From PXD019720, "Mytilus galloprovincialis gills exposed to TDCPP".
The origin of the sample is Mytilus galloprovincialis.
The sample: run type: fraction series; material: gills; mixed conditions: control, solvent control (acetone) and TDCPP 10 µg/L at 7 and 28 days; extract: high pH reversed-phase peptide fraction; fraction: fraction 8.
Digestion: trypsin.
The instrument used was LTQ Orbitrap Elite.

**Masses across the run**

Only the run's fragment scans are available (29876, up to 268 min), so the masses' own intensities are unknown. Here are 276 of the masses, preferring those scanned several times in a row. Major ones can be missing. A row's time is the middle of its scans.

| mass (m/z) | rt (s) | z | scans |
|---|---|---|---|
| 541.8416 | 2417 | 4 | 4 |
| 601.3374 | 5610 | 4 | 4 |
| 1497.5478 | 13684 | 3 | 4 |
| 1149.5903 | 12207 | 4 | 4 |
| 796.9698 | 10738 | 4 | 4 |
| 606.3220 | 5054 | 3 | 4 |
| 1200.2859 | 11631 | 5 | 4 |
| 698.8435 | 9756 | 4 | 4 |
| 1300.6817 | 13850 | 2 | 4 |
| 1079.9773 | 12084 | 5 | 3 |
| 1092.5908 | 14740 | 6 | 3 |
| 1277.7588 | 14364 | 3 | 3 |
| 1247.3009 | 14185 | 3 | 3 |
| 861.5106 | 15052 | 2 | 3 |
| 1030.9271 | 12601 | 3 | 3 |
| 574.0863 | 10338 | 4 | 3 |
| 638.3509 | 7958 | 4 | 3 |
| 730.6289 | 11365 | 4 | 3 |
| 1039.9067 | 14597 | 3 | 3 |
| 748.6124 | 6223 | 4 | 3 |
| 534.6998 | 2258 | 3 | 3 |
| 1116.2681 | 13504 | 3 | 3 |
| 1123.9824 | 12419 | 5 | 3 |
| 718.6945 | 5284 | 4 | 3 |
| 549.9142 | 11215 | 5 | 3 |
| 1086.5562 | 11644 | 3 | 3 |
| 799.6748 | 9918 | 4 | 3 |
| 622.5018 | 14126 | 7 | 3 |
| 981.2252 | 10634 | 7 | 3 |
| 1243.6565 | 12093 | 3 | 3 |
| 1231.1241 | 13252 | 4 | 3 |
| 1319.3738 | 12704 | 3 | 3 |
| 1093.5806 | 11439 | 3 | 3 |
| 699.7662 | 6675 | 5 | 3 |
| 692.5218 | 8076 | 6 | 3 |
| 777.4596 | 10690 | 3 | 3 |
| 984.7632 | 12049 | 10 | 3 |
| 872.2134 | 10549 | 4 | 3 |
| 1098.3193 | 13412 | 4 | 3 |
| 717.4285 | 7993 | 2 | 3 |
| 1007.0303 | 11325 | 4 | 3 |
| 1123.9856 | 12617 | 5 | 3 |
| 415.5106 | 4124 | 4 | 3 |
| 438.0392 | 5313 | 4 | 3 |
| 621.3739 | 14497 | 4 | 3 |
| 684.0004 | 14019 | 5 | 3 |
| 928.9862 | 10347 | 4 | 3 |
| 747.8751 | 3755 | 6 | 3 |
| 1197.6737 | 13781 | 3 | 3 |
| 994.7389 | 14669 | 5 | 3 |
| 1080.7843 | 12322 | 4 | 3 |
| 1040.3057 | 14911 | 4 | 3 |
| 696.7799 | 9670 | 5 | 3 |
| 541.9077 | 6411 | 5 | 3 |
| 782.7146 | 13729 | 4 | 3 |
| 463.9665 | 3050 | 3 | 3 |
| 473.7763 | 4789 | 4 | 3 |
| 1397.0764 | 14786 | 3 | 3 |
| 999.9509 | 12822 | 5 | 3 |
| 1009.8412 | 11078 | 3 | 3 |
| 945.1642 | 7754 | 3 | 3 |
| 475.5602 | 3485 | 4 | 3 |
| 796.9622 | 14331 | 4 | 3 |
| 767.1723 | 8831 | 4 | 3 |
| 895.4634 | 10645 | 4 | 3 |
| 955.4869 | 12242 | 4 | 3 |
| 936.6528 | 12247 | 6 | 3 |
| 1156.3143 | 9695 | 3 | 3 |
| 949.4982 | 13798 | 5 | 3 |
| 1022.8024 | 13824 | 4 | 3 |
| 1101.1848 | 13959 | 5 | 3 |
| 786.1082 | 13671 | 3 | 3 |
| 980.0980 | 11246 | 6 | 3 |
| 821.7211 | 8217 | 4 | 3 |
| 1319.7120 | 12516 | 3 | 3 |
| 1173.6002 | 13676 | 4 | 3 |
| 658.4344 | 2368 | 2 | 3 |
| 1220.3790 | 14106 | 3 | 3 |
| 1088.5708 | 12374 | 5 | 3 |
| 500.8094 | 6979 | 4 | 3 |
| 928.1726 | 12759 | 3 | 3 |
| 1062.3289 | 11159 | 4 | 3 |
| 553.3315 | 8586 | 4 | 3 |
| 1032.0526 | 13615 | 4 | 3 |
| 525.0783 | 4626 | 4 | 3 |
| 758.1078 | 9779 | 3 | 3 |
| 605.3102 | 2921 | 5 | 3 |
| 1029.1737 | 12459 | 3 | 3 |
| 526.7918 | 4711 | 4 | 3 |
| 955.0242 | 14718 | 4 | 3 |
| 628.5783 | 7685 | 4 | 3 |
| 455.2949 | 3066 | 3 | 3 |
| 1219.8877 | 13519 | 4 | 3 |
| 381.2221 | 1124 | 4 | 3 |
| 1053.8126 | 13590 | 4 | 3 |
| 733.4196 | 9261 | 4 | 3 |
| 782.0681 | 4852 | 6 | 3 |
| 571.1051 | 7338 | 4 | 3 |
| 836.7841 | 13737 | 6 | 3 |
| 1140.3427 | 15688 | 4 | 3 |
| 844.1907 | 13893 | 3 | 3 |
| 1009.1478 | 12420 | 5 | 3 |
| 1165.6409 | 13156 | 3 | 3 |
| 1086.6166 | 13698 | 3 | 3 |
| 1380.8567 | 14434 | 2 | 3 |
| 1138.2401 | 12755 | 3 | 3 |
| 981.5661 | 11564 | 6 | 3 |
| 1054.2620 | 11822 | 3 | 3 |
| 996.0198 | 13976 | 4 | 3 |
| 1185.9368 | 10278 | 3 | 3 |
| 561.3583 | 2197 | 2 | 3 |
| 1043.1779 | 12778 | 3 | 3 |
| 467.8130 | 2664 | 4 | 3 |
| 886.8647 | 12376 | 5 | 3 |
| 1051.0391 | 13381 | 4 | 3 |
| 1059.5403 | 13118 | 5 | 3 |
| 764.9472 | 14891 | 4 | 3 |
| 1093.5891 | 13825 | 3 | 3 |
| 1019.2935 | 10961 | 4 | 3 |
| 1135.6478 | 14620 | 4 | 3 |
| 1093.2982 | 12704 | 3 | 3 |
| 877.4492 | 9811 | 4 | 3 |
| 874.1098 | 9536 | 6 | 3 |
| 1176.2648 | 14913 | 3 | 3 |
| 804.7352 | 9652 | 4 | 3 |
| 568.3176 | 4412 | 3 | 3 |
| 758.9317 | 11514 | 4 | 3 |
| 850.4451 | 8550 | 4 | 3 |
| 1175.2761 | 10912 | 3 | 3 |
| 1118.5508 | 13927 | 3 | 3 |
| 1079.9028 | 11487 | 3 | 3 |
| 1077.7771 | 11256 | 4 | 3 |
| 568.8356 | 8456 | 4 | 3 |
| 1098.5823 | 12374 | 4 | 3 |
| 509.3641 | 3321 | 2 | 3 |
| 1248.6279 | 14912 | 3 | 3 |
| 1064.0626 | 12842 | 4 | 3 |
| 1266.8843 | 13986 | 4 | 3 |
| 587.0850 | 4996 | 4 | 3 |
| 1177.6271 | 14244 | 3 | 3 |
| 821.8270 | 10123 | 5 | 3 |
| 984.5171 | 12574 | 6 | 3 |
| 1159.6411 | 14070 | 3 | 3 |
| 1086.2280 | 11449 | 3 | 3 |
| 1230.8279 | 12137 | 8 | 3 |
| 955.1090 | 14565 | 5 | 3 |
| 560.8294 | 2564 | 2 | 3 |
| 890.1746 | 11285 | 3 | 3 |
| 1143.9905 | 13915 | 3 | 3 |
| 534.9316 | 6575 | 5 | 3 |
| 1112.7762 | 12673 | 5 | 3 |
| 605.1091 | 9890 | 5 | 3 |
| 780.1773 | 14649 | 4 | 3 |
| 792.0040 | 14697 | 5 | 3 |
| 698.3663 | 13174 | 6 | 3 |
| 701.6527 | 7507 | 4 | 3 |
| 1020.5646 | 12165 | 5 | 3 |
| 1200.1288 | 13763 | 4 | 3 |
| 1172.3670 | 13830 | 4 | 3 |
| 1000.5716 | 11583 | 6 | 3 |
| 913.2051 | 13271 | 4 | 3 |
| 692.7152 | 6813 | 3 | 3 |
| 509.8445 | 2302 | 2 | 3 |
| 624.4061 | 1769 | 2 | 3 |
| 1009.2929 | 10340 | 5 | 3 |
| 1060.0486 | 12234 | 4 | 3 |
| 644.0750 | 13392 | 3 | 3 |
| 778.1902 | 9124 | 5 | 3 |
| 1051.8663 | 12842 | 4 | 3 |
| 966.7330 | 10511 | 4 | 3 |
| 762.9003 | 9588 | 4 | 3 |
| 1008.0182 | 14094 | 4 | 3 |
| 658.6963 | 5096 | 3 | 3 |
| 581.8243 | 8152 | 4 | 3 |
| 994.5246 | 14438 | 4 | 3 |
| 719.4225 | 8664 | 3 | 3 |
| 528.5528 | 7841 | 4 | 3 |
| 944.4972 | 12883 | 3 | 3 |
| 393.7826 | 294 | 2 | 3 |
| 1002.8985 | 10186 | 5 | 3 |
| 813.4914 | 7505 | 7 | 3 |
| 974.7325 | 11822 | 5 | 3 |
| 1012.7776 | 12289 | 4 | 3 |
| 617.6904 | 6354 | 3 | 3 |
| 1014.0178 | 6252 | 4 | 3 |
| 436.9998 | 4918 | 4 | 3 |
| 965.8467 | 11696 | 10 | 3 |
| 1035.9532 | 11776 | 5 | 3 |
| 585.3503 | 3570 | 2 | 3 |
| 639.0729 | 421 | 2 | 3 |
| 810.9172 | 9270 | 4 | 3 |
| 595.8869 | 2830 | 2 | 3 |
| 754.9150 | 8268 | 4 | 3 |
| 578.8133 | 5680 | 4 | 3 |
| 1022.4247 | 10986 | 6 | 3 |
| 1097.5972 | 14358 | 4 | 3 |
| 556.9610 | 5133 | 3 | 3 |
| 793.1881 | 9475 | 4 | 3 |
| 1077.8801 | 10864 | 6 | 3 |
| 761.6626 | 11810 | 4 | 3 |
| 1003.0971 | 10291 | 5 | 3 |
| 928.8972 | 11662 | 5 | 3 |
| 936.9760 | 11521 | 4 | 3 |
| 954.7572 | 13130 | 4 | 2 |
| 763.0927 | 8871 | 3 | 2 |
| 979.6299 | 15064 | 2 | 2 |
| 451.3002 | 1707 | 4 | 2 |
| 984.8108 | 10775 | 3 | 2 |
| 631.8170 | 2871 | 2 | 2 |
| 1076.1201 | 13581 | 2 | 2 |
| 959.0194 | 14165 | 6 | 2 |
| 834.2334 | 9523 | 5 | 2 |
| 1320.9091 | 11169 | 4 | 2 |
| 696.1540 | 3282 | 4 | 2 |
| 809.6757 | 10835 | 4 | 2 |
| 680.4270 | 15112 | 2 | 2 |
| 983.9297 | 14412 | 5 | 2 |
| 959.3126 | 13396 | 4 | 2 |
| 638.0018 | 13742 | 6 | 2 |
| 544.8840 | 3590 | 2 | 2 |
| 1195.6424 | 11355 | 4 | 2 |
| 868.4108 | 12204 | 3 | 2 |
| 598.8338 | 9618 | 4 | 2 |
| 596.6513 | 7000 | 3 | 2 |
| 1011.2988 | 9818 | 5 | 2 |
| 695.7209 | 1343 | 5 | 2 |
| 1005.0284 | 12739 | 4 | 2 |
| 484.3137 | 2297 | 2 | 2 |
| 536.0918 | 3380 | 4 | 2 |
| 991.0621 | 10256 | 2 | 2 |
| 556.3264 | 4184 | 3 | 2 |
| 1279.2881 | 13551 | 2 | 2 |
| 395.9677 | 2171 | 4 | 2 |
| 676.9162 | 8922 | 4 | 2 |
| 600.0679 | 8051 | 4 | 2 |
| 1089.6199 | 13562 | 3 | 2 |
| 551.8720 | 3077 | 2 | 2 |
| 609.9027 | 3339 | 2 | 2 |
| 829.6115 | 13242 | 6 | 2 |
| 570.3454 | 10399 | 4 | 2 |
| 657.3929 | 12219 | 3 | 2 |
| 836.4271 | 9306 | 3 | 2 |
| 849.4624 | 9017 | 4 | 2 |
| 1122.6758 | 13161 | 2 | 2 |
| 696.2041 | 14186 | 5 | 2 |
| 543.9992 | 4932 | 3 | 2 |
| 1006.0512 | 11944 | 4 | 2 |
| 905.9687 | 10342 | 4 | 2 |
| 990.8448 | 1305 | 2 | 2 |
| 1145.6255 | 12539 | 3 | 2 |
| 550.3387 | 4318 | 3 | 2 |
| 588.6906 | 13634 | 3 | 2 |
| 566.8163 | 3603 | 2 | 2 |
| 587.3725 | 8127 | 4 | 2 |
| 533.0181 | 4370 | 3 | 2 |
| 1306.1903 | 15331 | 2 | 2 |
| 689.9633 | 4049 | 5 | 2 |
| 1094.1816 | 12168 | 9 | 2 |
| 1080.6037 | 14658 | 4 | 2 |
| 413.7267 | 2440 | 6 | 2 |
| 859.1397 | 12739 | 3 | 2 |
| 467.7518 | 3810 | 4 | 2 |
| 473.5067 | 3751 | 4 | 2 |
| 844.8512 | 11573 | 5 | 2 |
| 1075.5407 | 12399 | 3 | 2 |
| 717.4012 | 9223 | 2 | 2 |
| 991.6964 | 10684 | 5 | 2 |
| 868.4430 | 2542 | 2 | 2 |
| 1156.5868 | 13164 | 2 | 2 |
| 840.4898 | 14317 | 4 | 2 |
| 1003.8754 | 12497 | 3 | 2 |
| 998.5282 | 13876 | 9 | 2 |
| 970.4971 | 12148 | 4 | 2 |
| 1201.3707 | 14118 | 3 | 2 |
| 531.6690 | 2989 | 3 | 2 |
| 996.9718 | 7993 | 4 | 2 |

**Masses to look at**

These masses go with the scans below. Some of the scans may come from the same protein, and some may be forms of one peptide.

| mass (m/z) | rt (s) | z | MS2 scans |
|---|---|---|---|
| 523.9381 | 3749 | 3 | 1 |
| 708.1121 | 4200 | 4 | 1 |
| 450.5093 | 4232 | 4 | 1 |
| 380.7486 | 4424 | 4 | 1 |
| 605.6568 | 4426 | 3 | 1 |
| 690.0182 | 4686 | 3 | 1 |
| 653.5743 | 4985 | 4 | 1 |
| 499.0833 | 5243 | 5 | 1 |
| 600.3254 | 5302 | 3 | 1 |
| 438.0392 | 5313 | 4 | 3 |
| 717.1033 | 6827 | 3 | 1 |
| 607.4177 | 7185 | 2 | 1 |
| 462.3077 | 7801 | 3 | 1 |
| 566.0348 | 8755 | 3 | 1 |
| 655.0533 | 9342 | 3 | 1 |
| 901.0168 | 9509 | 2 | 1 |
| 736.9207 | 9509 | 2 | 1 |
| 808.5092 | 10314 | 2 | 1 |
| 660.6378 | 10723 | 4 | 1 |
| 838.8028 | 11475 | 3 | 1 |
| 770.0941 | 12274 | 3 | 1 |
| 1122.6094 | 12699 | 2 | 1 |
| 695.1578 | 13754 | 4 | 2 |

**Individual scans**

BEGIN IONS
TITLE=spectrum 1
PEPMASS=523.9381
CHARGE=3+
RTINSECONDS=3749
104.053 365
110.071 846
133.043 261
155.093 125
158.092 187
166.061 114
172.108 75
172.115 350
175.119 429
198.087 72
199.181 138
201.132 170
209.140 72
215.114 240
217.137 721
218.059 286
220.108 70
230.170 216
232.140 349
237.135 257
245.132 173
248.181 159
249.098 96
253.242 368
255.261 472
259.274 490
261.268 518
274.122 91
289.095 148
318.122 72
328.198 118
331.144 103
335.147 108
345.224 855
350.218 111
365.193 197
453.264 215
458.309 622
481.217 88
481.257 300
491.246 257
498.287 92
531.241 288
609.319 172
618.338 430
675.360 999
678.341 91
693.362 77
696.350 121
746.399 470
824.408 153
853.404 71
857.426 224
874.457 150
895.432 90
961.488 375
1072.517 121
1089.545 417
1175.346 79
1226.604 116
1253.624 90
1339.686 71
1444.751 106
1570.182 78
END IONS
Potential peptides: {"MLVHQSQAGC(+57.02)IIGR": "99%"}
Protein: Heterogeneous nuclear ribonucleoprotein K (MGAL_10B008791, A0A8B6C7D8)
Ion assignments: {"675.360": "y6+", "345.224": "y3+", "110.071": "imm. H", "217.137": "a2+", "458.309": "y4+", "746.399": "y7+", "618.338": "y5+", "175.119": "y1+", "1089.545": "y10+", "961.488": "y9+", "104.053": "imm. M", "232.140": "y2+", "481.257": "b4+", "218.059": "GC(+57.02) internal", "133.043": "imm. C(cam)", "237.135": "VH internal", "215.114": "y2-NH3+", "857.426": "y8-NH3+", "453.264": "a4+", "365.193": "y7-NH3++", "158.092": "y1-NH3+", "245.132": "b2+", "609.319": "b5+", "824.408": "b7+", "874.457": "y8+", "289.095": "AGC(+57.02) internal", "1072.517": "y10-NH3+", "696.350": "b6+", "328.198": "y3-NH3+", "1226.604": "y11+", "350.218": "LVH internal", "331.144": "GC(+57.02)I internal", "678.341": "b6-H2O+", "274.122": "C(+57.02)I internal", "481.217": "HQSQ internal", "209.140": "VH-CO internal"}

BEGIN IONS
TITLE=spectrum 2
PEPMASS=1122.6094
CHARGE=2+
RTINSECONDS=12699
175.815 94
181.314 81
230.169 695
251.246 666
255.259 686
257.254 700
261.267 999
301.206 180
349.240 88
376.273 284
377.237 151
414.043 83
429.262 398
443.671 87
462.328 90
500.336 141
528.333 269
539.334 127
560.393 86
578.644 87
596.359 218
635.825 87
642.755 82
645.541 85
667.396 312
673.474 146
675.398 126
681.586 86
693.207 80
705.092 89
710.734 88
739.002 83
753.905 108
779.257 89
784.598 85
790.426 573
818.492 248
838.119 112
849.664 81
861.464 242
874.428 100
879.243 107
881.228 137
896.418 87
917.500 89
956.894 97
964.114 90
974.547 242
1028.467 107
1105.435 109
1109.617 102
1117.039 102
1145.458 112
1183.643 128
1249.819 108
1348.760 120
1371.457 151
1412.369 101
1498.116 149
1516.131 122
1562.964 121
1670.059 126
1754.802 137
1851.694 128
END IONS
Potential peptides: {"(+229.16)-AQVFDALSSMANIAGYK(+229.16)": "99%"}
Protein: NAD(P) transhydrogenase, mitochondrial (MGAL_10B079845, A0A8B6HSX3)
Ion assignments: {"230.169": "whole tag", "790.426": "b5+", "429.262": "b2+", "667.396": "y4+", "376.273": "y1+", "528.333": "b3+", "974.547": "b7+", "861.464": "b6+", "596.359": "y3+", "301.206": "b1+", "500.336": "a3+", "1183.643": "y9+", "539.334": "y2+", "675.398": "b4+"}

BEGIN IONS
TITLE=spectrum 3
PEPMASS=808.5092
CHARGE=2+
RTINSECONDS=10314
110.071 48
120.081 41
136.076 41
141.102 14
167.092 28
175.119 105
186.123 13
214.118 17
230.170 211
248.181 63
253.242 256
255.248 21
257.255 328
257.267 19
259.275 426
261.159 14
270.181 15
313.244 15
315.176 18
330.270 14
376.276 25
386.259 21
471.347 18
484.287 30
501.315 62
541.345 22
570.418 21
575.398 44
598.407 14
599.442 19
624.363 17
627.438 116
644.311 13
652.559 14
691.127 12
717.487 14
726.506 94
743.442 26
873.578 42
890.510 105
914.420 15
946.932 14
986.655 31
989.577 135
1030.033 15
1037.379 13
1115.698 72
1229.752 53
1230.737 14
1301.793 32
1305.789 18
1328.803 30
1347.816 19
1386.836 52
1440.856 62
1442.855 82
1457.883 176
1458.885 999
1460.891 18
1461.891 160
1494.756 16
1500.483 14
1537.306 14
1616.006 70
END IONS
Potential peptides: {"GVLK(+229.16)VFLENVIR": "99%"}
Protein: Histone H4 (Q6WV90)
Ion assignments: {"230.170": "whole tag", "989.577": "y8+", "627.438": "b4+", "890.510": "y7+", "175.119": "y1+", "726.506": "b5+", "1115.698": "b8+", "1616.006": "precursor+", "501.315": "y4+", "1229.752": "b9+", "873.578": "b6+", "120.081": "imm. F", "986.655": "b7+", "484.287": "y4-NH3+", "1328.803": "b10+", "743.442": "y6+", "570.418": "VLK(+229.16) internal", "599.442": "a4+", "270.181": "b3+", "717.487": "LK(+229.16)VF internal"}

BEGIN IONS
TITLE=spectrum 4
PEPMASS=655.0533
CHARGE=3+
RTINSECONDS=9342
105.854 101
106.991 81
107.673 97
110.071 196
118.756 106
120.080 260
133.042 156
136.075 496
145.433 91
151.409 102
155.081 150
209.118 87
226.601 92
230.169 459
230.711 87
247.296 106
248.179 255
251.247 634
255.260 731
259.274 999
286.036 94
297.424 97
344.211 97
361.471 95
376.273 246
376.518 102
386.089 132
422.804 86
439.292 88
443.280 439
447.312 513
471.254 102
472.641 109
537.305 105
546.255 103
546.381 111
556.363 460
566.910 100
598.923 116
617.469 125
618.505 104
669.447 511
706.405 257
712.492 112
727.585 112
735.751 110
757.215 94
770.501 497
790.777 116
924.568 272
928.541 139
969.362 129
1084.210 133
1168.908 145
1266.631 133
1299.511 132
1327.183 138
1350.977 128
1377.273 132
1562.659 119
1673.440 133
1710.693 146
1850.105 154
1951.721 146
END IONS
Potential peptides: {"(+229.16)-NVIITPGYGLC(+57.02)VAK(+229.16)": "99%"}
Protein: NAD(P) transhydrogenase, mitochondrial (MGAL_10B079845, A0A8B6HSX3)
Ion assignments: {"447.312": "y2+", "669.447": "b4+", "770.501": "b5+", "136.075": "imm. Y", "556.363": "b3+", "230.169": "whole tag", "443.280": "b2+", "924.568": "b7+", "706.405": "y4+", "376.273": "y1+", "133.042": "imm. C(cam)", "546.381": "y3+", "344.211": "b1+"}

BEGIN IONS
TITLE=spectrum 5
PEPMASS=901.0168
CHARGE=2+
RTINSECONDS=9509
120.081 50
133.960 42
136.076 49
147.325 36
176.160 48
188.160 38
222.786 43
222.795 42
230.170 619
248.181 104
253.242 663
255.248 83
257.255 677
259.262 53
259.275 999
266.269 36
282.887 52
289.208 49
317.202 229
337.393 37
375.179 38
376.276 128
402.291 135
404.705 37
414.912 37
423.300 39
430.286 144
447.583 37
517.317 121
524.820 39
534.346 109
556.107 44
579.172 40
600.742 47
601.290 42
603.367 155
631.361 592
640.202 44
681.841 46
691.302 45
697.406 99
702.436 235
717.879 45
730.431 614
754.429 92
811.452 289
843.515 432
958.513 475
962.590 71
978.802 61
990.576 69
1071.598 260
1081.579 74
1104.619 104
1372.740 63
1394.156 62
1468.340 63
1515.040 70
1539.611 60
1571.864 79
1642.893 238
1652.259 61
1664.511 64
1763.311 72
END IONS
Potential peptides: {"(+229.16)-SLSNVIFGGYGTK(+229.16)": "99%"}
Protein: NAD(P) transhydrogenase, mitochondrial (MGAL_10B079845, A0A8B6HSX3)
Ion assignments: {"230.170": "whole tag", "730.431": "b5+", "631.361": "b4+", "958.513": "y7+", "843.515": "b6+", "811.452": "y6+", "1071.598": "y8+", "702.436": "a5+", "317.202": "b1+", "603.367": "a4+", "430.286": "b2+", "402.291": "a2+", "376.276": "y1+", "517.317": "b3+", "534.346": "y3+", "1104.619": "b9+", "697.406": "y4+", "754.429": "y5+", "962.590": "a7+", "990.576": "b7+", "120.081": "imm. F", "289.208": "a1+", "136.076": "imm. Y"}

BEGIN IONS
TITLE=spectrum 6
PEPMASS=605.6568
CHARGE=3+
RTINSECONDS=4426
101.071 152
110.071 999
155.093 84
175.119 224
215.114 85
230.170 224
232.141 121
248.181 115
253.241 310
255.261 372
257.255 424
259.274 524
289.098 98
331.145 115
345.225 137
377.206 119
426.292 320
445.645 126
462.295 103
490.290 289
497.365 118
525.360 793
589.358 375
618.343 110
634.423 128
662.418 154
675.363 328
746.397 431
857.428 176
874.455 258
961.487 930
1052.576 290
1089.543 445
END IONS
Compared with scan 1, the neutral mass is about 245.16 Da heavier. The peaks in common include that scan's y2+, y3+, y5+, y6+, y7+, y8+, y9+ and y10+. Moved by the same mass: scan 1's b2+ to 490.290.
Potential peptides: {"(+229.16)-M(+15.99)LVHQSQAGC(+57.02)IIGR": "99%"}
Protein: Heterogeneous nuclear ribonucleoprotein K (MGAL_10B008791, A0A8B6C7D8)
Ion assignments: {"110.071": "imm. H", "961.487": "y9+", "525.360": "b3-CH4SO+", "1089.543": "y10+", "746.397": "y7+", "589.358": "b3+", "675.363": "y6+", "426.292": "b2-CH4SO+", "490.290": "b2+", "874.455": "y8+", "230.170": "whole tag", "175.119": "y1+", "857.428": "y8-NH3+", "662.418": "b4-CH4SO+", "101.071": "imm. Q", "345.225": "y3+", "232.141": "y2+", "377.206": "b1+", "331.145": "GC(+57.02)I internal", "618.343": "y5+", "462.295": "a2+", "289.098": "AGC(+57.02) internal", "215.114": "y2-NH3+"}

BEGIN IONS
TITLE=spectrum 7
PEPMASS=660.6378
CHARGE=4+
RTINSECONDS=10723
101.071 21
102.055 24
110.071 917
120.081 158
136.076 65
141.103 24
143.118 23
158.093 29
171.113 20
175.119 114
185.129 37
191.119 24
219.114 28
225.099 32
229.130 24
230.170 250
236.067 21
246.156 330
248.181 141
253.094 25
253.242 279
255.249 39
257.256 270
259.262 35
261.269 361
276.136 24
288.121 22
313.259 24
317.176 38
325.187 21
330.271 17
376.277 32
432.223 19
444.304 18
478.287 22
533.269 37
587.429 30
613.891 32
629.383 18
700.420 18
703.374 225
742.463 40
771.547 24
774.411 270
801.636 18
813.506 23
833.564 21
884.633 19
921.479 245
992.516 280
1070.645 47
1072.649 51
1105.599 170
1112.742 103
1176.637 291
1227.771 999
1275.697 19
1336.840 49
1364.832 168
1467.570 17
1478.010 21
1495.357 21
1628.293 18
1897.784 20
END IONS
Potential peptides: {"(+229.16)-K(+229.16)IALLDDHVALAFAGLTADAR": "99%"}
Protein: Proteasome subunit alpha type (MGAL_10B051070, A0A8B6HUT7)
Ion assignments: {"1227.771": "b7+", "110.071": "imm. H", "246.156": "y2+", "1176.637": "y12+", "992.516": "y10+", "774.411": "y8+", "230.170": "whole tag", "921.479": "y9+", "703.374": "y7+", "1105.599": "y11+", "1364.832": "b8+", "120.081": "imm. F", "175.119": "y1+", "1112.742": "b6+", "1336.840": "a8+", "533.269": "y5+", "185.129": "IA internal", "225.099": "DH-CO internal", "587.429": "b1+", "158.093": "y1-NH3+", "219.114": "AF internal", "253.094": "DH internal", "191.119": "AF-CO internal", "771.547": "b3+", "229.130": "y2-NH3+", "276.136": "FAG internal", "143.118": "VA-CO internal", "288.121": "TAD internal", "171.113": "VA internal", "884.633": "b4+", "432.223": "y4+", "1275.697": "y13+"}

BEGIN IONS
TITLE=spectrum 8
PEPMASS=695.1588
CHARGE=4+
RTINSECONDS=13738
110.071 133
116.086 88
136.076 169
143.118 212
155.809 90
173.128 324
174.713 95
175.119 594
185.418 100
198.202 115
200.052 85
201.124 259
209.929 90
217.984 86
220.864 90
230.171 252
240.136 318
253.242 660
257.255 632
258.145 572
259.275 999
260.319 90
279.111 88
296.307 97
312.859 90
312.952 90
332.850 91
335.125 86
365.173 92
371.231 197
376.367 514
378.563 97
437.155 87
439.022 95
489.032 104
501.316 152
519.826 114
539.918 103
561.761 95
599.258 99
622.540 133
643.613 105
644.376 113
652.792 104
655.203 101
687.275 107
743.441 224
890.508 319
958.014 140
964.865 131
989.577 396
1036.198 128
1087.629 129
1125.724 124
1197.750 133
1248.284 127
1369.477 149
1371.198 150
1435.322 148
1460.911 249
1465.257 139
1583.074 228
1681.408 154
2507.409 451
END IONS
Compared with scan 3, the neutral mass is about 1161.60 Da heavier. Shared peaks include that scan's y1+, y4+, y6+, y7+ and y8+.
Potential peptides: {"ISGLIYEETRGVLK(+229.16)VFLENVIR": "90%"}
Protein: Histone H4 (Q6WV90)
Ion assignments: {"175.119": "y1+", "258.145": "b3+", "989.577": "y8+", "173.128": "a2+", "890.508": "y7+", "240.136": "b3-H2O+", "201.124": "b2+", "230.171": "whole tag", "743.441": "y6+", "371.231": "b4+", "136.076": "imm. Y", "501.316": "y4+"}

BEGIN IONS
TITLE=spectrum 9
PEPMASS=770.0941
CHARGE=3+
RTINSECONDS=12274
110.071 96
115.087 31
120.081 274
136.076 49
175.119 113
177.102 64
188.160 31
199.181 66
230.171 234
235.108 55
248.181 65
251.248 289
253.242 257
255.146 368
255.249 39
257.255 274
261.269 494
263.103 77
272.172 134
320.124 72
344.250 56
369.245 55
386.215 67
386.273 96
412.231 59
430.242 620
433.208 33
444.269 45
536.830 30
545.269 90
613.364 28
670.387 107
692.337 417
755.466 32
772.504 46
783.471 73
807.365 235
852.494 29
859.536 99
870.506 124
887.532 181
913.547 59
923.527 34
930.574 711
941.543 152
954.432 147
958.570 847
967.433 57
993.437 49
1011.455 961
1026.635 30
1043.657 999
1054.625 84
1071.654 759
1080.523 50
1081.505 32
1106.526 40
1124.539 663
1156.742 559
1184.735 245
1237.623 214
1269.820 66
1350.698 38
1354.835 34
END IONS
Potential peptides: {"(+229.16)-RPFGLSALIIGFDFDGTPR": "99%"}
Protein: Proteasome subunit alpha type (MGAL_10B051070, A0A8B6HUT7)
Ion assignments: {"1043.657": "a8+", "1011.455": "y9+", "958.570": "b7+", "1071.654": "b8+", "930.574": "a7+", "1124.539": "y10+", "430.242": "y4+", "1156.742": "a9+", "692.337": "y6+", "255.146": "y2-NH3+", "120.081": "imm. F", "1184.735": "b9+", "807.365": "y7+", "230.171": "whole tag", "1237.623": "y11+", "887.532": "b6+", "941.543": "b7-NH3+", "954.432": "y8+", "272.172": "y2+", "870.506": "b6-NH3+", "175.119": "y1+", "670.387": "b4-NH3+", "859.536": "a6+", "386.273": "b1+", "545.269": "y5+", "1054.625": "b8-NH3+", "263.103": "FD internal", "783.471": "b5-NH3+", "320.124": "GFD internal", "412.231": "y4-H2O+", "235.108": "FD-CO internal", "993.437": "y9-H2O+", "444.269": "b6++", "1106.526": "y10-H2O+", "1350.698": "y12+", "1354.835": "b11+", "433.208": "IGFD internal", "613.364": "b3-NH3+"}

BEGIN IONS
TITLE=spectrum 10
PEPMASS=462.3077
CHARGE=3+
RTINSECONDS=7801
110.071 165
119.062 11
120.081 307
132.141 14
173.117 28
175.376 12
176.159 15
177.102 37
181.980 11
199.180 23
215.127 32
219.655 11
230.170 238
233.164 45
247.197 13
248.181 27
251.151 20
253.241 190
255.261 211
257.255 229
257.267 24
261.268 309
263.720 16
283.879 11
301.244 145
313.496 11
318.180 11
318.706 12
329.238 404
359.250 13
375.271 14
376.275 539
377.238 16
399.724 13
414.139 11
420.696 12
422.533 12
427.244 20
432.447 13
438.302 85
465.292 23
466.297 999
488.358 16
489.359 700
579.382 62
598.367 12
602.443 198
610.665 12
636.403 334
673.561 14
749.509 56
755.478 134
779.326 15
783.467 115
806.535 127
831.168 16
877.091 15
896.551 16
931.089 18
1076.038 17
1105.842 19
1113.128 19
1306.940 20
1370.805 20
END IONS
Potential peptides: {"(+229.16)-VHLGFIIK(+229.16)": "99%"}
Protein: Aspartate beta-hydroxylase (MGAL_10B069018, A0A8B6BDF7)
Ion assignments: {"466.297": "b2+", "489.359": "y2+", "376.275": "y1+", "329.238": "b1+", "636.403": "b4+", "120.081": "imm. F", "230.170": "whole tag", "602.443": "y3+", "110.071": "imm. H", "301.244": "a1+", "755.478": "a5+", "806.535": "y5+", "783.467": "b5+", "438.302": "a2+", "579.382": "b3+", "749.509": "y4+", "251.151": "HL internal", "896.551": "b6+", "359.250": "y1-NH3+", "318.706": "b4++", "318.180": "LGF internal"}

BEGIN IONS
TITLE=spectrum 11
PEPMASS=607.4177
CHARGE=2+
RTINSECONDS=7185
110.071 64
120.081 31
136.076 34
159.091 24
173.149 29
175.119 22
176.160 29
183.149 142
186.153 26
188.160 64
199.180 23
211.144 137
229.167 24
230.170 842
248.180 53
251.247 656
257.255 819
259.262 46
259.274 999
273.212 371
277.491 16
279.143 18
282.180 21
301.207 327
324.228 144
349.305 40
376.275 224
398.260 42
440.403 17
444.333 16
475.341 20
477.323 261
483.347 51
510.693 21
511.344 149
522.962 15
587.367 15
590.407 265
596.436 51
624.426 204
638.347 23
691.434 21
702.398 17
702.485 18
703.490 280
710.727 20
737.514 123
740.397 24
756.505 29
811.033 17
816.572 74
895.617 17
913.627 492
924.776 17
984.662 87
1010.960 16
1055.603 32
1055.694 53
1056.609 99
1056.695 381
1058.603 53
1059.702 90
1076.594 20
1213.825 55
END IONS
Potential peptides: {"(+229.16)-APILITK(+229.16)": "98%"}
Protein: NAD(P) transhydrogenase, mitochondrial (MGAL_10B079845, A0A8B6HSX3)
Ion assignments: {"230.170": "whole tag", "913.627": "y6+", "273.212": "a1+", "301.207": "b1+", "703.490": "y4+", "590.407": "y3+", "477.323": "y2+", "376.275": "y1+", "624.426": "b4+", "511.344": "b3+", "324.228": "PIL internal", "737.514": "b5+", "816.572": "y5+", "1213.825": "precursor+", "596.436": "a4+", "483.347": "a3+", "398.260": "b2+", "895.617": "y6-H2O+"}

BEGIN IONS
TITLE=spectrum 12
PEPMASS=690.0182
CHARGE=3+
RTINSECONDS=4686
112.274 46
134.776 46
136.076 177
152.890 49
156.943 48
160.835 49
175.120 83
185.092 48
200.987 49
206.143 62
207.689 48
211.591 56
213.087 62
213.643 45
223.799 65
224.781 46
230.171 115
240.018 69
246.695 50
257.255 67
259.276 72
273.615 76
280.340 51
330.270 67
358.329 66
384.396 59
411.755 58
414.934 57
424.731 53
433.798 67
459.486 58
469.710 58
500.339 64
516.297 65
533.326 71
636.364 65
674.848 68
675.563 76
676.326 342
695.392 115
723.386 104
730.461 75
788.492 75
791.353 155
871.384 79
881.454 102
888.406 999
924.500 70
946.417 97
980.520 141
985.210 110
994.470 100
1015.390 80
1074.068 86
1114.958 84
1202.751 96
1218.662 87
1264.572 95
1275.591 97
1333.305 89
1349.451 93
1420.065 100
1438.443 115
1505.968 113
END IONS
Potential peptides: {"SDYK(+229.16)ASVTVPDSTSPER": "90%"}
Protein: Heterogeneous nuclear ribonucleoprotein K (MGAL_10B008791, A0A8B6C7D8)
Ion assignments: {"888.406": "y8+", "676.326": "y6+", "136.076": "imm. Y", "791.353": "y7+", "980.520": "b7+", "230.171": "whole tag", "695.392": "a4+", "723.386": "b4+", "881.454": "b6+", "175.120": "y1+", "871.384": "y8-NH3+", "924.500": "y15-H2O++"}

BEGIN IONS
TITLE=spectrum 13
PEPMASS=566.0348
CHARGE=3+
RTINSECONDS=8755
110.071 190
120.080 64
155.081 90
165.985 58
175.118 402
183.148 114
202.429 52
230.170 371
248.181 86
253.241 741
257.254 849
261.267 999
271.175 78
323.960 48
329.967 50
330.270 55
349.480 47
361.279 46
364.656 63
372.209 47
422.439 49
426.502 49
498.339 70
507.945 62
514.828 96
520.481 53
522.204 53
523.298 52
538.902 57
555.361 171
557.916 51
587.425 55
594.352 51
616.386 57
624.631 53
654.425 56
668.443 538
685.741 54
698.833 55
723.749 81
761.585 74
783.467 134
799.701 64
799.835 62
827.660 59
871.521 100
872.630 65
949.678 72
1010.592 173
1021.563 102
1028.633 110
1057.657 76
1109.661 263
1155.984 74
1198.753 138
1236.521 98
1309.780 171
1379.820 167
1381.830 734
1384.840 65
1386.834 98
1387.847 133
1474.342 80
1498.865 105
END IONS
Potential peptides: {"(+229.16)-K(+229.16)VNLDLGPLLR": "99%"}
Protein: Uncharacterized protein (MGAL_10B072253, A0A8B6ETQ0)
Ion assignments: {"668.443": "y6+", "175.118": "y1+", "230.170": "whole tag", "1109.661": "y10+", "1010.592": "y9+", "555.361": "y5+", "1198.753": "b7+", "783.467": "y7+", "1028.633": "b5+", "514.828": "b5++", "271.175": "y2-NH3+", "498.339": "y4+", "587.425": "b1+"}

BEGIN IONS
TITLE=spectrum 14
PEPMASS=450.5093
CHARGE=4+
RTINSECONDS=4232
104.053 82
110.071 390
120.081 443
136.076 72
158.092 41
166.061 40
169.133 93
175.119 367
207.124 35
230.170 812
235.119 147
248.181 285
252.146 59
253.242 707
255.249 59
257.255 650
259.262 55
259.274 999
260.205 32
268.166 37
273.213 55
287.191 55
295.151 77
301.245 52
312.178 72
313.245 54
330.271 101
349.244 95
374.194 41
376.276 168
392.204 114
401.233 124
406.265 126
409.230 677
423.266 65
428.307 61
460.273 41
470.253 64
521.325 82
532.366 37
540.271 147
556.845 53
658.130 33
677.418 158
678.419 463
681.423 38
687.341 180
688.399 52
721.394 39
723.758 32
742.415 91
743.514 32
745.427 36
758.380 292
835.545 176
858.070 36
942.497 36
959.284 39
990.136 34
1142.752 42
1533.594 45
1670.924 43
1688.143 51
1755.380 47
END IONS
Potential peptides: {"(+229.16)-GNSK(+229.16)PVAFMPHR": "99%"}
Protein: Oligosaccharyltransferase complex subunit (MGAL_10B058990, A0A8B6ELU2)
Ion assignments: {"230.170": "whole tag", "409.230": "y3+", "120.081": "imm. F", "110.071": "imm. H", "175.119": "y1+", "758.380": "y6+", "687.341": "y5+", "540.271": "y4+", "401.233": "b2+", "392.204": "y3-NH3+", "521.325": "b6++", "104.053": "imm. M", "295.151": "y2-NH3+", "312.178": "y2+", "423.266": "b4++", "470.253": "b3-H2O+", "287.191": "b1+", "556.845": "b7++", "158.092": "y1-NH3+", "460.273": "a3+", "268.166": "PVA internal"}

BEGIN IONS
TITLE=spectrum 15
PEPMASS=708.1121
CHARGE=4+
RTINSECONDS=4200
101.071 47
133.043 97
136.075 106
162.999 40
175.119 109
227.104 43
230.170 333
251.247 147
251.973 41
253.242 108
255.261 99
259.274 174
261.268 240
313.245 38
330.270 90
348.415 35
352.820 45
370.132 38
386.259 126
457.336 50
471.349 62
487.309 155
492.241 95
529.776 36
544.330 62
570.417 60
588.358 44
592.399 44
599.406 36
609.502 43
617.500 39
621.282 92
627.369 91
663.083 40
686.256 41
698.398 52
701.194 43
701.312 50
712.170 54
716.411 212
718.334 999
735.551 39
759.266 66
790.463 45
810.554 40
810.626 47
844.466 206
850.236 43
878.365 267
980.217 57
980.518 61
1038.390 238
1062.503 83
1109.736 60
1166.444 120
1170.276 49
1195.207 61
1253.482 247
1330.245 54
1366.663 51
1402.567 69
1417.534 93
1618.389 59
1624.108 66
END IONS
Potential peptides: {"EK(+229.16)TGAQIK(+229.16)VYSQC(+57.02)C(+57.02)PESTER": "99%"}
Protein: Heterogeneous nuclear ribonucleoprotein K (MGAL_10B008791, A0A8B6C7D8)
Ion assignments: {"718.334": "y6+", "230.170": "whole tag", "878.365": "y7+", "1253.482": "y10+", "1038.390": "y8+", "716.411": "b5+", "844.466": "b6+", "487.309": "b2+", "1166.444": "y9+", "175.119": "y1+", "136.075": "imm. Y", "133.043": "imm. C(cam)", "492.241": "y4+", "621.282": "y5+", "627.369": "b4-H2O+", "471.349": "IK(+229.16) internal", "570.417": "IK(+229.16)V internal", "698.398": "b5-H2O+", "457.336": "K(+229.16)V internal", "701.312": "y6-NH3+", "101.071": "imm. Q", "588.358": "b3+", "227.104": "PE internal", "599.406": "QIK(+229.16) internal"}

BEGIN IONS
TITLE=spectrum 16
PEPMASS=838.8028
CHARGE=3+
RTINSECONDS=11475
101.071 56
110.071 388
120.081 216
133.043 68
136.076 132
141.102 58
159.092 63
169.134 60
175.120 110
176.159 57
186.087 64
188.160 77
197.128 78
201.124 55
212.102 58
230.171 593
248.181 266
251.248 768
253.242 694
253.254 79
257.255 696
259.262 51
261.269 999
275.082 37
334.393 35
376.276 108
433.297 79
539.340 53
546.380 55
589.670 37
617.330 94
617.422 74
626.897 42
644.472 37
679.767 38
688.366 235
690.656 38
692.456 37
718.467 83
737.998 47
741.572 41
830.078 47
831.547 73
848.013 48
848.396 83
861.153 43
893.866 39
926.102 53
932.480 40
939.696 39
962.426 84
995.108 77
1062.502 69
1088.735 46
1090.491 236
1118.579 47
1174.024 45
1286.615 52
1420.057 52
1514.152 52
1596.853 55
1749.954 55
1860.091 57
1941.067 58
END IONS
Potential peptides: {"(+229.16)-GLC(+57.02)GAC(+57.02)NQPVIGQVITALGK(+229.16)": "99%"}
Protein: LIM zinc-binding domain-containing protein (MGAL_10B092248A, A0A8B6FBW2)
Ion assignments: {"230.171": "whole tag", "1090.491": "b8+", "688.366": "b5+", "376.276": "y1+", "617.330": "b4+", "962.426": "b7+", "718.467": "y5+", "848.396": "b6+", "433.297": "y2+", "617.422": "y4+", "831.547": "y6+", "1062.502": "a8+", "133.043": "imm. C(cam)", "101.071": "imm. Q", "546.380": "y3+", "1286.615": "b10+"}

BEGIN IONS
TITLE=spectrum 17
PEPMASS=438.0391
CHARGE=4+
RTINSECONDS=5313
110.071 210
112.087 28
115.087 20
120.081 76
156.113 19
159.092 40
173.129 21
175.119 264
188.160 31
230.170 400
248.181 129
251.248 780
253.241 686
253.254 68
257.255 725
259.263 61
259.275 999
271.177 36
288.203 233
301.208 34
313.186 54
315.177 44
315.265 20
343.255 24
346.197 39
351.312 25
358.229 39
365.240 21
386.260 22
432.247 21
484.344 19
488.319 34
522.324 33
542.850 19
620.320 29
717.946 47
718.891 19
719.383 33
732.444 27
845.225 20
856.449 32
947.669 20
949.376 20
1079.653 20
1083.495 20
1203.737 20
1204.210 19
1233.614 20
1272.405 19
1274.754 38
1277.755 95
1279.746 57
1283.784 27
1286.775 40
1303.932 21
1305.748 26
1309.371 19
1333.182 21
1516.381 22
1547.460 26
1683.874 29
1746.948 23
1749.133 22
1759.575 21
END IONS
Potential peptides: {"(+229.16)-AGFK(+229.16)IK(+229.16)ELR": "70%"}
Protein: Heterogeneous nuclear ribonucleoprotein K (MGAL_10B008791, A0A8B6C7D8), if the peptide is right
Ion assignments: {"230.170": "whole tag", "175.119": "y1+", "288.203": "y2+", "120.081": "imm. F", "358.229": "b2+", "271.177": "y2-NH3+", "488.319": "b5++", "301.208": "b1+", "112.087": "imm. R-NH3", "1749.133": "precursor+"}

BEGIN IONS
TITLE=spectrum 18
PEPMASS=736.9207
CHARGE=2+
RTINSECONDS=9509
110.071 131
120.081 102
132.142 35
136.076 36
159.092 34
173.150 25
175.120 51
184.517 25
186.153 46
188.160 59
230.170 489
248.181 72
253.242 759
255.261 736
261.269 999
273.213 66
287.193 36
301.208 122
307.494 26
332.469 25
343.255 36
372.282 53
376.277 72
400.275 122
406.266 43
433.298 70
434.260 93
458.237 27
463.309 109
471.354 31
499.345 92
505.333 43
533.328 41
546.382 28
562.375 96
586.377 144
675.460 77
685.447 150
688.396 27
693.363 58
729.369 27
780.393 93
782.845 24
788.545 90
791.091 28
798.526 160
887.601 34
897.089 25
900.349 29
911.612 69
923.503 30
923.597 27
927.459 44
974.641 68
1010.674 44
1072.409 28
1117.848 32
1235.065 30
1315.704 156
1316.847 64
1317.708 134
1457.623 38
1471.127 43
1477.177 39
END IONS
Potential peptides: {"(+229.16)-GFVC(+57.02)SFLGK(+229.16)": "90%"}
Protein: Apolipoprotein (AM593_05069, A0A3L5TUH3)
Ion assignments: {"230.170": "whole tag", "120.081": "imm. F", "434.260": "b2+", "780.393": "b5+", "376.277": "y1+", "433.298": "y2+", "693.363": "b4+", "927.459": "b6+", "406.266": "a2+", "505.333": "a3+", "533.328": "b3+", "287.193": "b1+", "546.382": "y3+"}

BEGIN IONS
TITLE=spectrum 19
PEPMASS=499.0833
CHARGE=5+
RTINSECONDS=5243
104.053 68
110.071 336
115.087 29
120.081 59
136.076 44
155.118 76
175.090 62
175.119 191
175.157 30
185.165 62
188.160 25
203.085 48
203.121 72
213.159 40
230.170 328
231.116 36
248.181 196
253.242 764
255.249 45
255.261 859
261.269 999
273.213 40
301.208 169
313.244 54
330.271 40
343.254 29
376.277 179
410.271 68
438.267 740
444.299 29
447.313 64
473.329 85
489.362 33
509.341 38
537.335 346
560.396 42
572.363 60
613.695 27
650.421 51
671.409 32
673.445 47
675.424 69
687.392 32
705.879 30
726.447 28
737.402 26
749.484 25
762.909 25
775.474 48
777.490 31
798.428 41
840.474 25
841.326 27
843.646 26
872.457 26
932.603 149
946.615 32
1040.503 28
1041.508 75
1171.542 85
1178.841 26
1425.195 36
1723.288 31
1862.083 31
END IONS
Potential peptides: {"(+229.16)-AHVIVMAATNRPNSIDGALRR": "90%"}
Protein: Transitional endoplasmic reticulum ATPase (MGAL_10B073396, A0A8B6DJV9)
Ion assignments: {"438.267": "b2+", "537.335": "b3+", "110.071": "imm. H", "230.170": "whole tag", "175.119": "y1+", "301.208": "b1+", "104.053": "imm. M", "410.271": "a2+", "572.363": "y5+", "650.421": "b4+", "273.213": "a1+", "509.341": "a3+", "687.392": "y6+", "749.484": "b5+"}

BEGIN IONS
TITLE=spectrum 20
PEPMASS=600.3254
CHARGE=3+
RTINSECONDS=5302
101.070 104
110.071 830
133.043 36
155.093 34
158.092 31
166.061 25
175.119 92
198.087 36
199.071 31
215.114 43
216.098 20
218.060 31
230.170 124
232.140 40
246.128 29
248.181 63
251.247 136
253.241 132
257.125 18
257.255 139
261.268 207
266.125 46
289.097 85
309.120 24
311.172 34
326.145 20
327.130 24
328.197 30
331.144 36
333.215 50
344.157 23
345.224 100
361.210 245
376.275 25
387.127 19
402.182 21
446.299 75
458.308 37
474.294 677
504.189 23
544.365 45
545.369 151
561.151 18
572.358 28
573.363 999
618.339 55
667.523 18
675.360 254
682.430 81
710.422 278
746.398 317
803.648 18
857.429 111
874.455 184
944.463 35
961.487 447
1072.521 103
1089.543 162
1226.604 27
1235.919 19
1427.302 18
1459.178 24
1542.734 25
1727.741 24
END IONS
Relative to scan 1, the neutral mass is about 229.16 Da heavier. Recurring here: scan 1's y4+, y5+, y6+, y7+, y8+, y9+, y10+ and y11+. Shifted by that mass: scan 1's b2+ to 474.294, b4+ to 710.422.
Potential peptides: {"(+229.16)-MLVHQSQAGC(+57.02)IIGR": "99%"}
Protein: Heterogeneous nuclear ribonucleoprotein K (MGAL_10B008791, A0A8B6C7D8)
Ion assignments: {"573.363": "b3+", "110.071": "imm. H", "474.294": "b2+", "961.487": "y9+", "746.398": "y7+", "710.422": "b4+", "675.360": "y6+", "361.210": "b1+", "874.455": "y8+", "1089.543": "y10+", "545.369": "a3+", "230.170": "whole tag", "857.429": "y8-NH3+", "101.070": "imm. Q", "1072.521": "y10-NH3+", "345.224": "y3+", "175.119": "y1+", "289.097": "AGC(+57.02) internal", "682.430": "a4+", "446.299": "a2+", "618.339": "y5+", "333.215": "a1+", "266.125": "HQ internal", "215.114": "y2-NH3+", "232.140": "y2+", "458.308": "y4+", "133.043": "imm. C(cam)", "198.087": "QS-H2O internal", "331.144": "GC(+57.02)I internal", "944.463": "y9-NH3+", "218.060": "GC(+57.02) internal", "158.092": "y1-NH3+", "328.197": "y3-NH3+", "1226.604": "y11+", "344.157": "QSQ internal", "402.182": "AGC(+57.02)I internal", "216.098": "QS internal", "326.145": "QSQ-H2O internal", "257.125": "QAG internal"}

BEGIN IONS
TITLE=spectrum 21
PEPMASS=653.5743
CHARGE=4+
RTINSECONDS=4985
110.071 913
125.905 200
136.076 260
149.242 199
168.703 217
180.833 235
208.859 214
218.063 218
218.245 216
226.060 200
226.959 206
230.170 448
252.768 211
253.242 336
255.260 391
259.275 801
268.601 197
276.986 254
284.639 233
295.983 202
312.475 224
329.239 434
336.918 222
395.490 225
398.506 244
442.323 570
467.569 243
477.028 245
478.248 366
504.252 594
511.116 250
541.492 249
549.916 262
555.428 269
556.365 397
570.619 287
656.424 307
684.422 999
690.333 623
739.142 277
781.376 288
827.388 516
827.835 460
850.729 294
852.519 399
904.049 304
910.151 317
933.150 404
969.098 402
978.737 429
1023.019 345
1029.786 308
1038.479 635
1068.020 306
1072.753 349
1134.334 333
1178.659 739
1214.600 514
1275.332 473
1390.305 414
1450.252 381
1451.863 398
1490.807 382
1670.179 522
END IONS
Potential peptides: {"(+229.16)-VINQPAYSHGYNPNHWSQGGR": "90%"}
Protein: TAR DNA-binding protein 43 (MGAL_10B069397, A0A8B6E5C5)
Ion assignments: {"684.422": "b4+", "110.071": "imm. H", "1038.479": "y9+", "690.333": "y6+", "504.252": "y5+", "442.323": "b2+", "827.388": "y7+", "230.170": "whole tag", "329.239": "b1+", "852.519": "b6+", "556.365": "b3+", "136.076": "imm. Y"}

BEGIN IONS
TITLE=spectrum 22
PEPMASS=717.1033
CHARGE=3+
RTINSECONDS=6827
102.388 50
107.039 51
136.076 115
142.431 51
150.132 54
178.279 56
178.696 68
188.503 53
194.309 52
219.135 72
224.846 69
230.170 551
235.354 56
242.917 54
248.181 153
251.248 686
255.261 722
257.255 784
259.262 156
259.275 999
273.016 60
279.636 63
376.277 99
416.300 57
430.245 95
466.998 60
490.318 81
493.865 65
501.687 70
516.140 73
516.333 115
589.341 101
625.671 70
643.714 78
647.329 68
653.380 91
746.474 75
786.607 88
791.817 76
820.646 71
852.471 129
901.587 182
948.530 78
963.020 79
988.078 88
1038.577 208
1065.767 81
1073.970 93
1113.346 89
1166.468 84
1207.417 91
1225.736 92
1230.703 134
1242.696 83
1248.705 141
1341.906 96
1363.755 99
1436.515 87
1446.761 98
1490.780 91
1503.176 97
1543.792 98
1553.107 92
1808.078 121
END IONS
Potential peptides: {"(+229.16)-SNIK(+229.16)PISVSFQNK(+229.16)": "75%"}
Protein: RRM domain-containing protein (MGAL_10B027245, A0A8B6GAC0), if the peptide is right
Ion assignments: {"230.170": "whole tag", "1038.577": "y7+", "901.587": "b4+", "1248.705": "y9+", "1230.703": "y9-H2O+", "852.471": "y5+", "516.333": "a3+", "376.277": "y1+", "490.318": "y2+"}

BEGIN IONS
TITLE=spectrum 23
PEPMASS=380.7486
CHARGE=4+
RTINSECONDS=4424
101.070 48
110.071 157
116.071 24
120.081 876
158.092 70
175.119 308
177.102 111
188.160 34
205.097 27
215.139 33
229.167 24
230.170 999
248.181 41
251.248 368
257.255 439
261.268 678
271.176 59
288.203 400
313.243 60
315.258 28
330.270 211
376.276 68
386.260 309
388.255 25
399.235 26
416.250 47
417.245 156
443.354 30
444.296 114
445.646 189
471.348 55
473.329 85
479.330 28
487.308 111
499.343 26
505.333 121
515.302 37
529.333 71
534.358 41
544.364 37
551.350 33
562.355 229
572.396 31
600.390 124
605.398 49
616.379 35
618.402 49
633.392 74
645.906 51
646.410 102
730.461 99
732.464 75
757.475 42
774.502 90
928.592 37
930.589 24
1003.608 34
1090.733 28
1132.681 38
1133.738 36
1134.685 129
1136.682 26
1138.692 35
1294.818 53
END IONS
Potential peptides: {"AGFK(+229.16)IK(+229.16)ELR": "99%"}
Protein: Heterogeneous nuclear ribonucleoprotein K (MGAL_10B008791, A0A8B6C7D8)
Ion assignments: {"230.170": "whole tag", "120.081": "imm. F", "288.203": "y2+", "175.119": "y1+", "562.355": "GFK(+229.16) internal", "417.245": "y3+", "600.390": "IK(+229.16)E internal", "444.296": "y5++", "774.502": "y4+", "633.392": "b4+", "158.092": "y1-NH3+", "271.176": "y2-NH3+", "605.398": "a4+", "101.070": "a2+", "757.475": "y4-NH3+", "399.235": "y3-H2O+"}

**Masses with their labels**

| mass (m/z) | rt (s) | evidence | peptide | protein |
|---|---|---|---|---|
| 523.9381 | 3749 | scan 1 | MLVHQSQAGC(+57.02)IIGR | Heterogeneous nuclear ribonucleoprotein K (A0A8B6C7D8) |
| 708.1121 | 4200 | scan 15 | EK(+229.16)TGAQIK(+229.16)VYSQC(+57.02)C(+57.02)PESTER | Heterogeneous nuclear ribonucleoprotein K (A0A8B6C7D8) |
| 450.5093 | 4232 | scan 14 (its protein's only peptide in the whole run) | (+229.16)-GNSK(+229.16)PVAFMPHR | Oligosaccharyltransferase complex subunit (A0A8B6ELU2) (rests on one peptide) |
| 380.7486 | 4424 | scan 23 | AGFK(+229.16)IK(+229.16)ELR | Heterogeneous nuclear ribonucleoprotein K (A0A8B6C7D8) |
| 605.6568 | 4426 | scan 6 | (+229.16)-M(+15.99)LVHQSQAGC(+57.02)IIGR | Heterogeneous nuclear ribonucleoprotein K (A0A8B6C7D8) |
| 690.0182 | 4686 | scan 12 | SDYK(+229.16)ASVTVPDSTSPER | Heterogeneous nuclear ribonucleoprotein K (A0A8B6C7D8) |
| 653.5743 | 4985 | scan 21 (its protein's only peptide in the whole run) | (+229.16)-VINQPAYSHGYNPNHWSQGGR | TAR DNA-binding protein 43 (A0A8B6E5C5) (rests on one peptide) |
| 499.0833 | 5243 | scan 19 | (+229.16)-AHVIVMAATNRPNSIDGALRR | Transitional endoplasmic reticulum ATPase (A0A8B6DJV9) |
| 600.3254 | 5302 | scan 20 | (+229.16)-MLVHQSQAGC(+57.02)IIGR | Heterogeneous nuclear ribonucleoprotein K (A0A8B6C7D8) |
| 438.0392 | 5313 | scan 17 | (+229.16)-AGFK(+229.16)IK(+229.16)ELR (uncertain) | Heterogeneous nuclear ribonucleoprotein K (A0A8B6C7D8), if the peptide is right |
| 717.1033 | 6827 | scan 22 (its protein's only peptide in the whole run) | (+229.16)-SNIK(+229.16)PISVSFQNK(+229.16) (uncertain) | RRM domain-containing protein (A0A8B6GAC0), if the peptide is right (rests on one peptide) |
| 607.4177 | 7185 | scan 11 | (+229.16)-APILITK(+229.16) | NAD(P) transhydrogenase, mitochondrial (A0A8B6HSX3) |
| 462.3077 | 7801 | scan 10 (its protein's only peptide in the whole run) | (+229.16)-VHLGFIIK(+229.16) | Aspartate beta-hydroxylase (A0A8B6BDF7) (rests on one peptide) |
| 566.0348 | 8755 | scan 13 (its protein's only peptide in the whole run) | (+229.16)-K(+229.16)VNLDLGPLLR | Uncharacterized protein (A0A8B6ETQ0) (rests on one peptide) |
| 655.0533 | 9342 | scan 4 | (+229.16)-NVIITPGYGLC(+57.02)VAK(+229.16) | NAD(P) transhydrogenase, mitochondrial (A0A8B6HSX3) |
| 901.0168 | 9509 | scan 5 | (+229.16)-SLSNVIFGGYGTK(+229.16) | NAD(P) transhydrogenase, mitochondrial (A0A8B6HSX3) |
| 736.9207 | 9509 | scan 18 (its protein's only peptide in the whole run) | (+229.16)-GFVC(+57.02)SFLGK(+229.16) | Apolipoprotein (A0A3L5TUH3) (rests on one peptide) |
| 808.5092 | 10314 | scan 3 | GVLK(+229.16)VFLENVIR | Histone H4 (Q6WV90) |
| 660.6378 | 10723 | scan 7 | (+229.16)-K(+229.16)IALLDDHVALAFAGLTADAR | Proteasome subunit alpha type (A0A8B6HUT7) |
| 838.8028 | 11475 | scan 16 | (+229.16)-GLC(+57.02)GAC(+57.02)NQPVIGQVITALGK(+229.16) | LIM zinc-binding domain-containing protein (A0A8B6FBW2) |
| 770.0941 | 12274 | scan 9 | (+229.16)-RPFGLSALIIGFDFDGTPR | Proteasome subunit alpha type (A0A8B6HUT7) |
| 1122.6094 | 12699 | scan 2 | (+229.16)-AQVFDALSSMANIAGYK(+229.16) | NAD(P) transhydrogenase, mitochondrial (A0A8B6HSX3) |
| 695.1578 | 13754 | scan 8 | ISGLIYEETRGVLK(+229.16)VFLENVIR | Histone H4 (Q6WV90) |

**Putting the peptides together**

- Scans 1, 6, 12, 15, 20 and 23: 4 peptides of Heterogeneous nuclear ribonucleoprotein K (MGAL_10B008791, A0A8B6C7D8). These scans cover residues 61-77 and 116-158 of its 491 residues. Scan 17 may belong here too.
- Scans 2, 4, 5 and 11: 4 peptides of NAD(P) transhydrogenase, mitochondrial (MGAL_10B079845, A0A8B6HSX3). These scans cover residues 175-191, 317-323, 864-876 and 907-920 of its 1068 residues.
- Scans 3 and 8: 2 peptides of Histone H4 (Q6WV90). These scans cover residues 47-68 of its 103 residues.
- Scans 7 and 9: 2 peptides of Proteasome subunit alpha type (MGAL_10B051070, A0A8B6HUT7). These scans cover residues 63-83 and 127-145 of its 249 residues.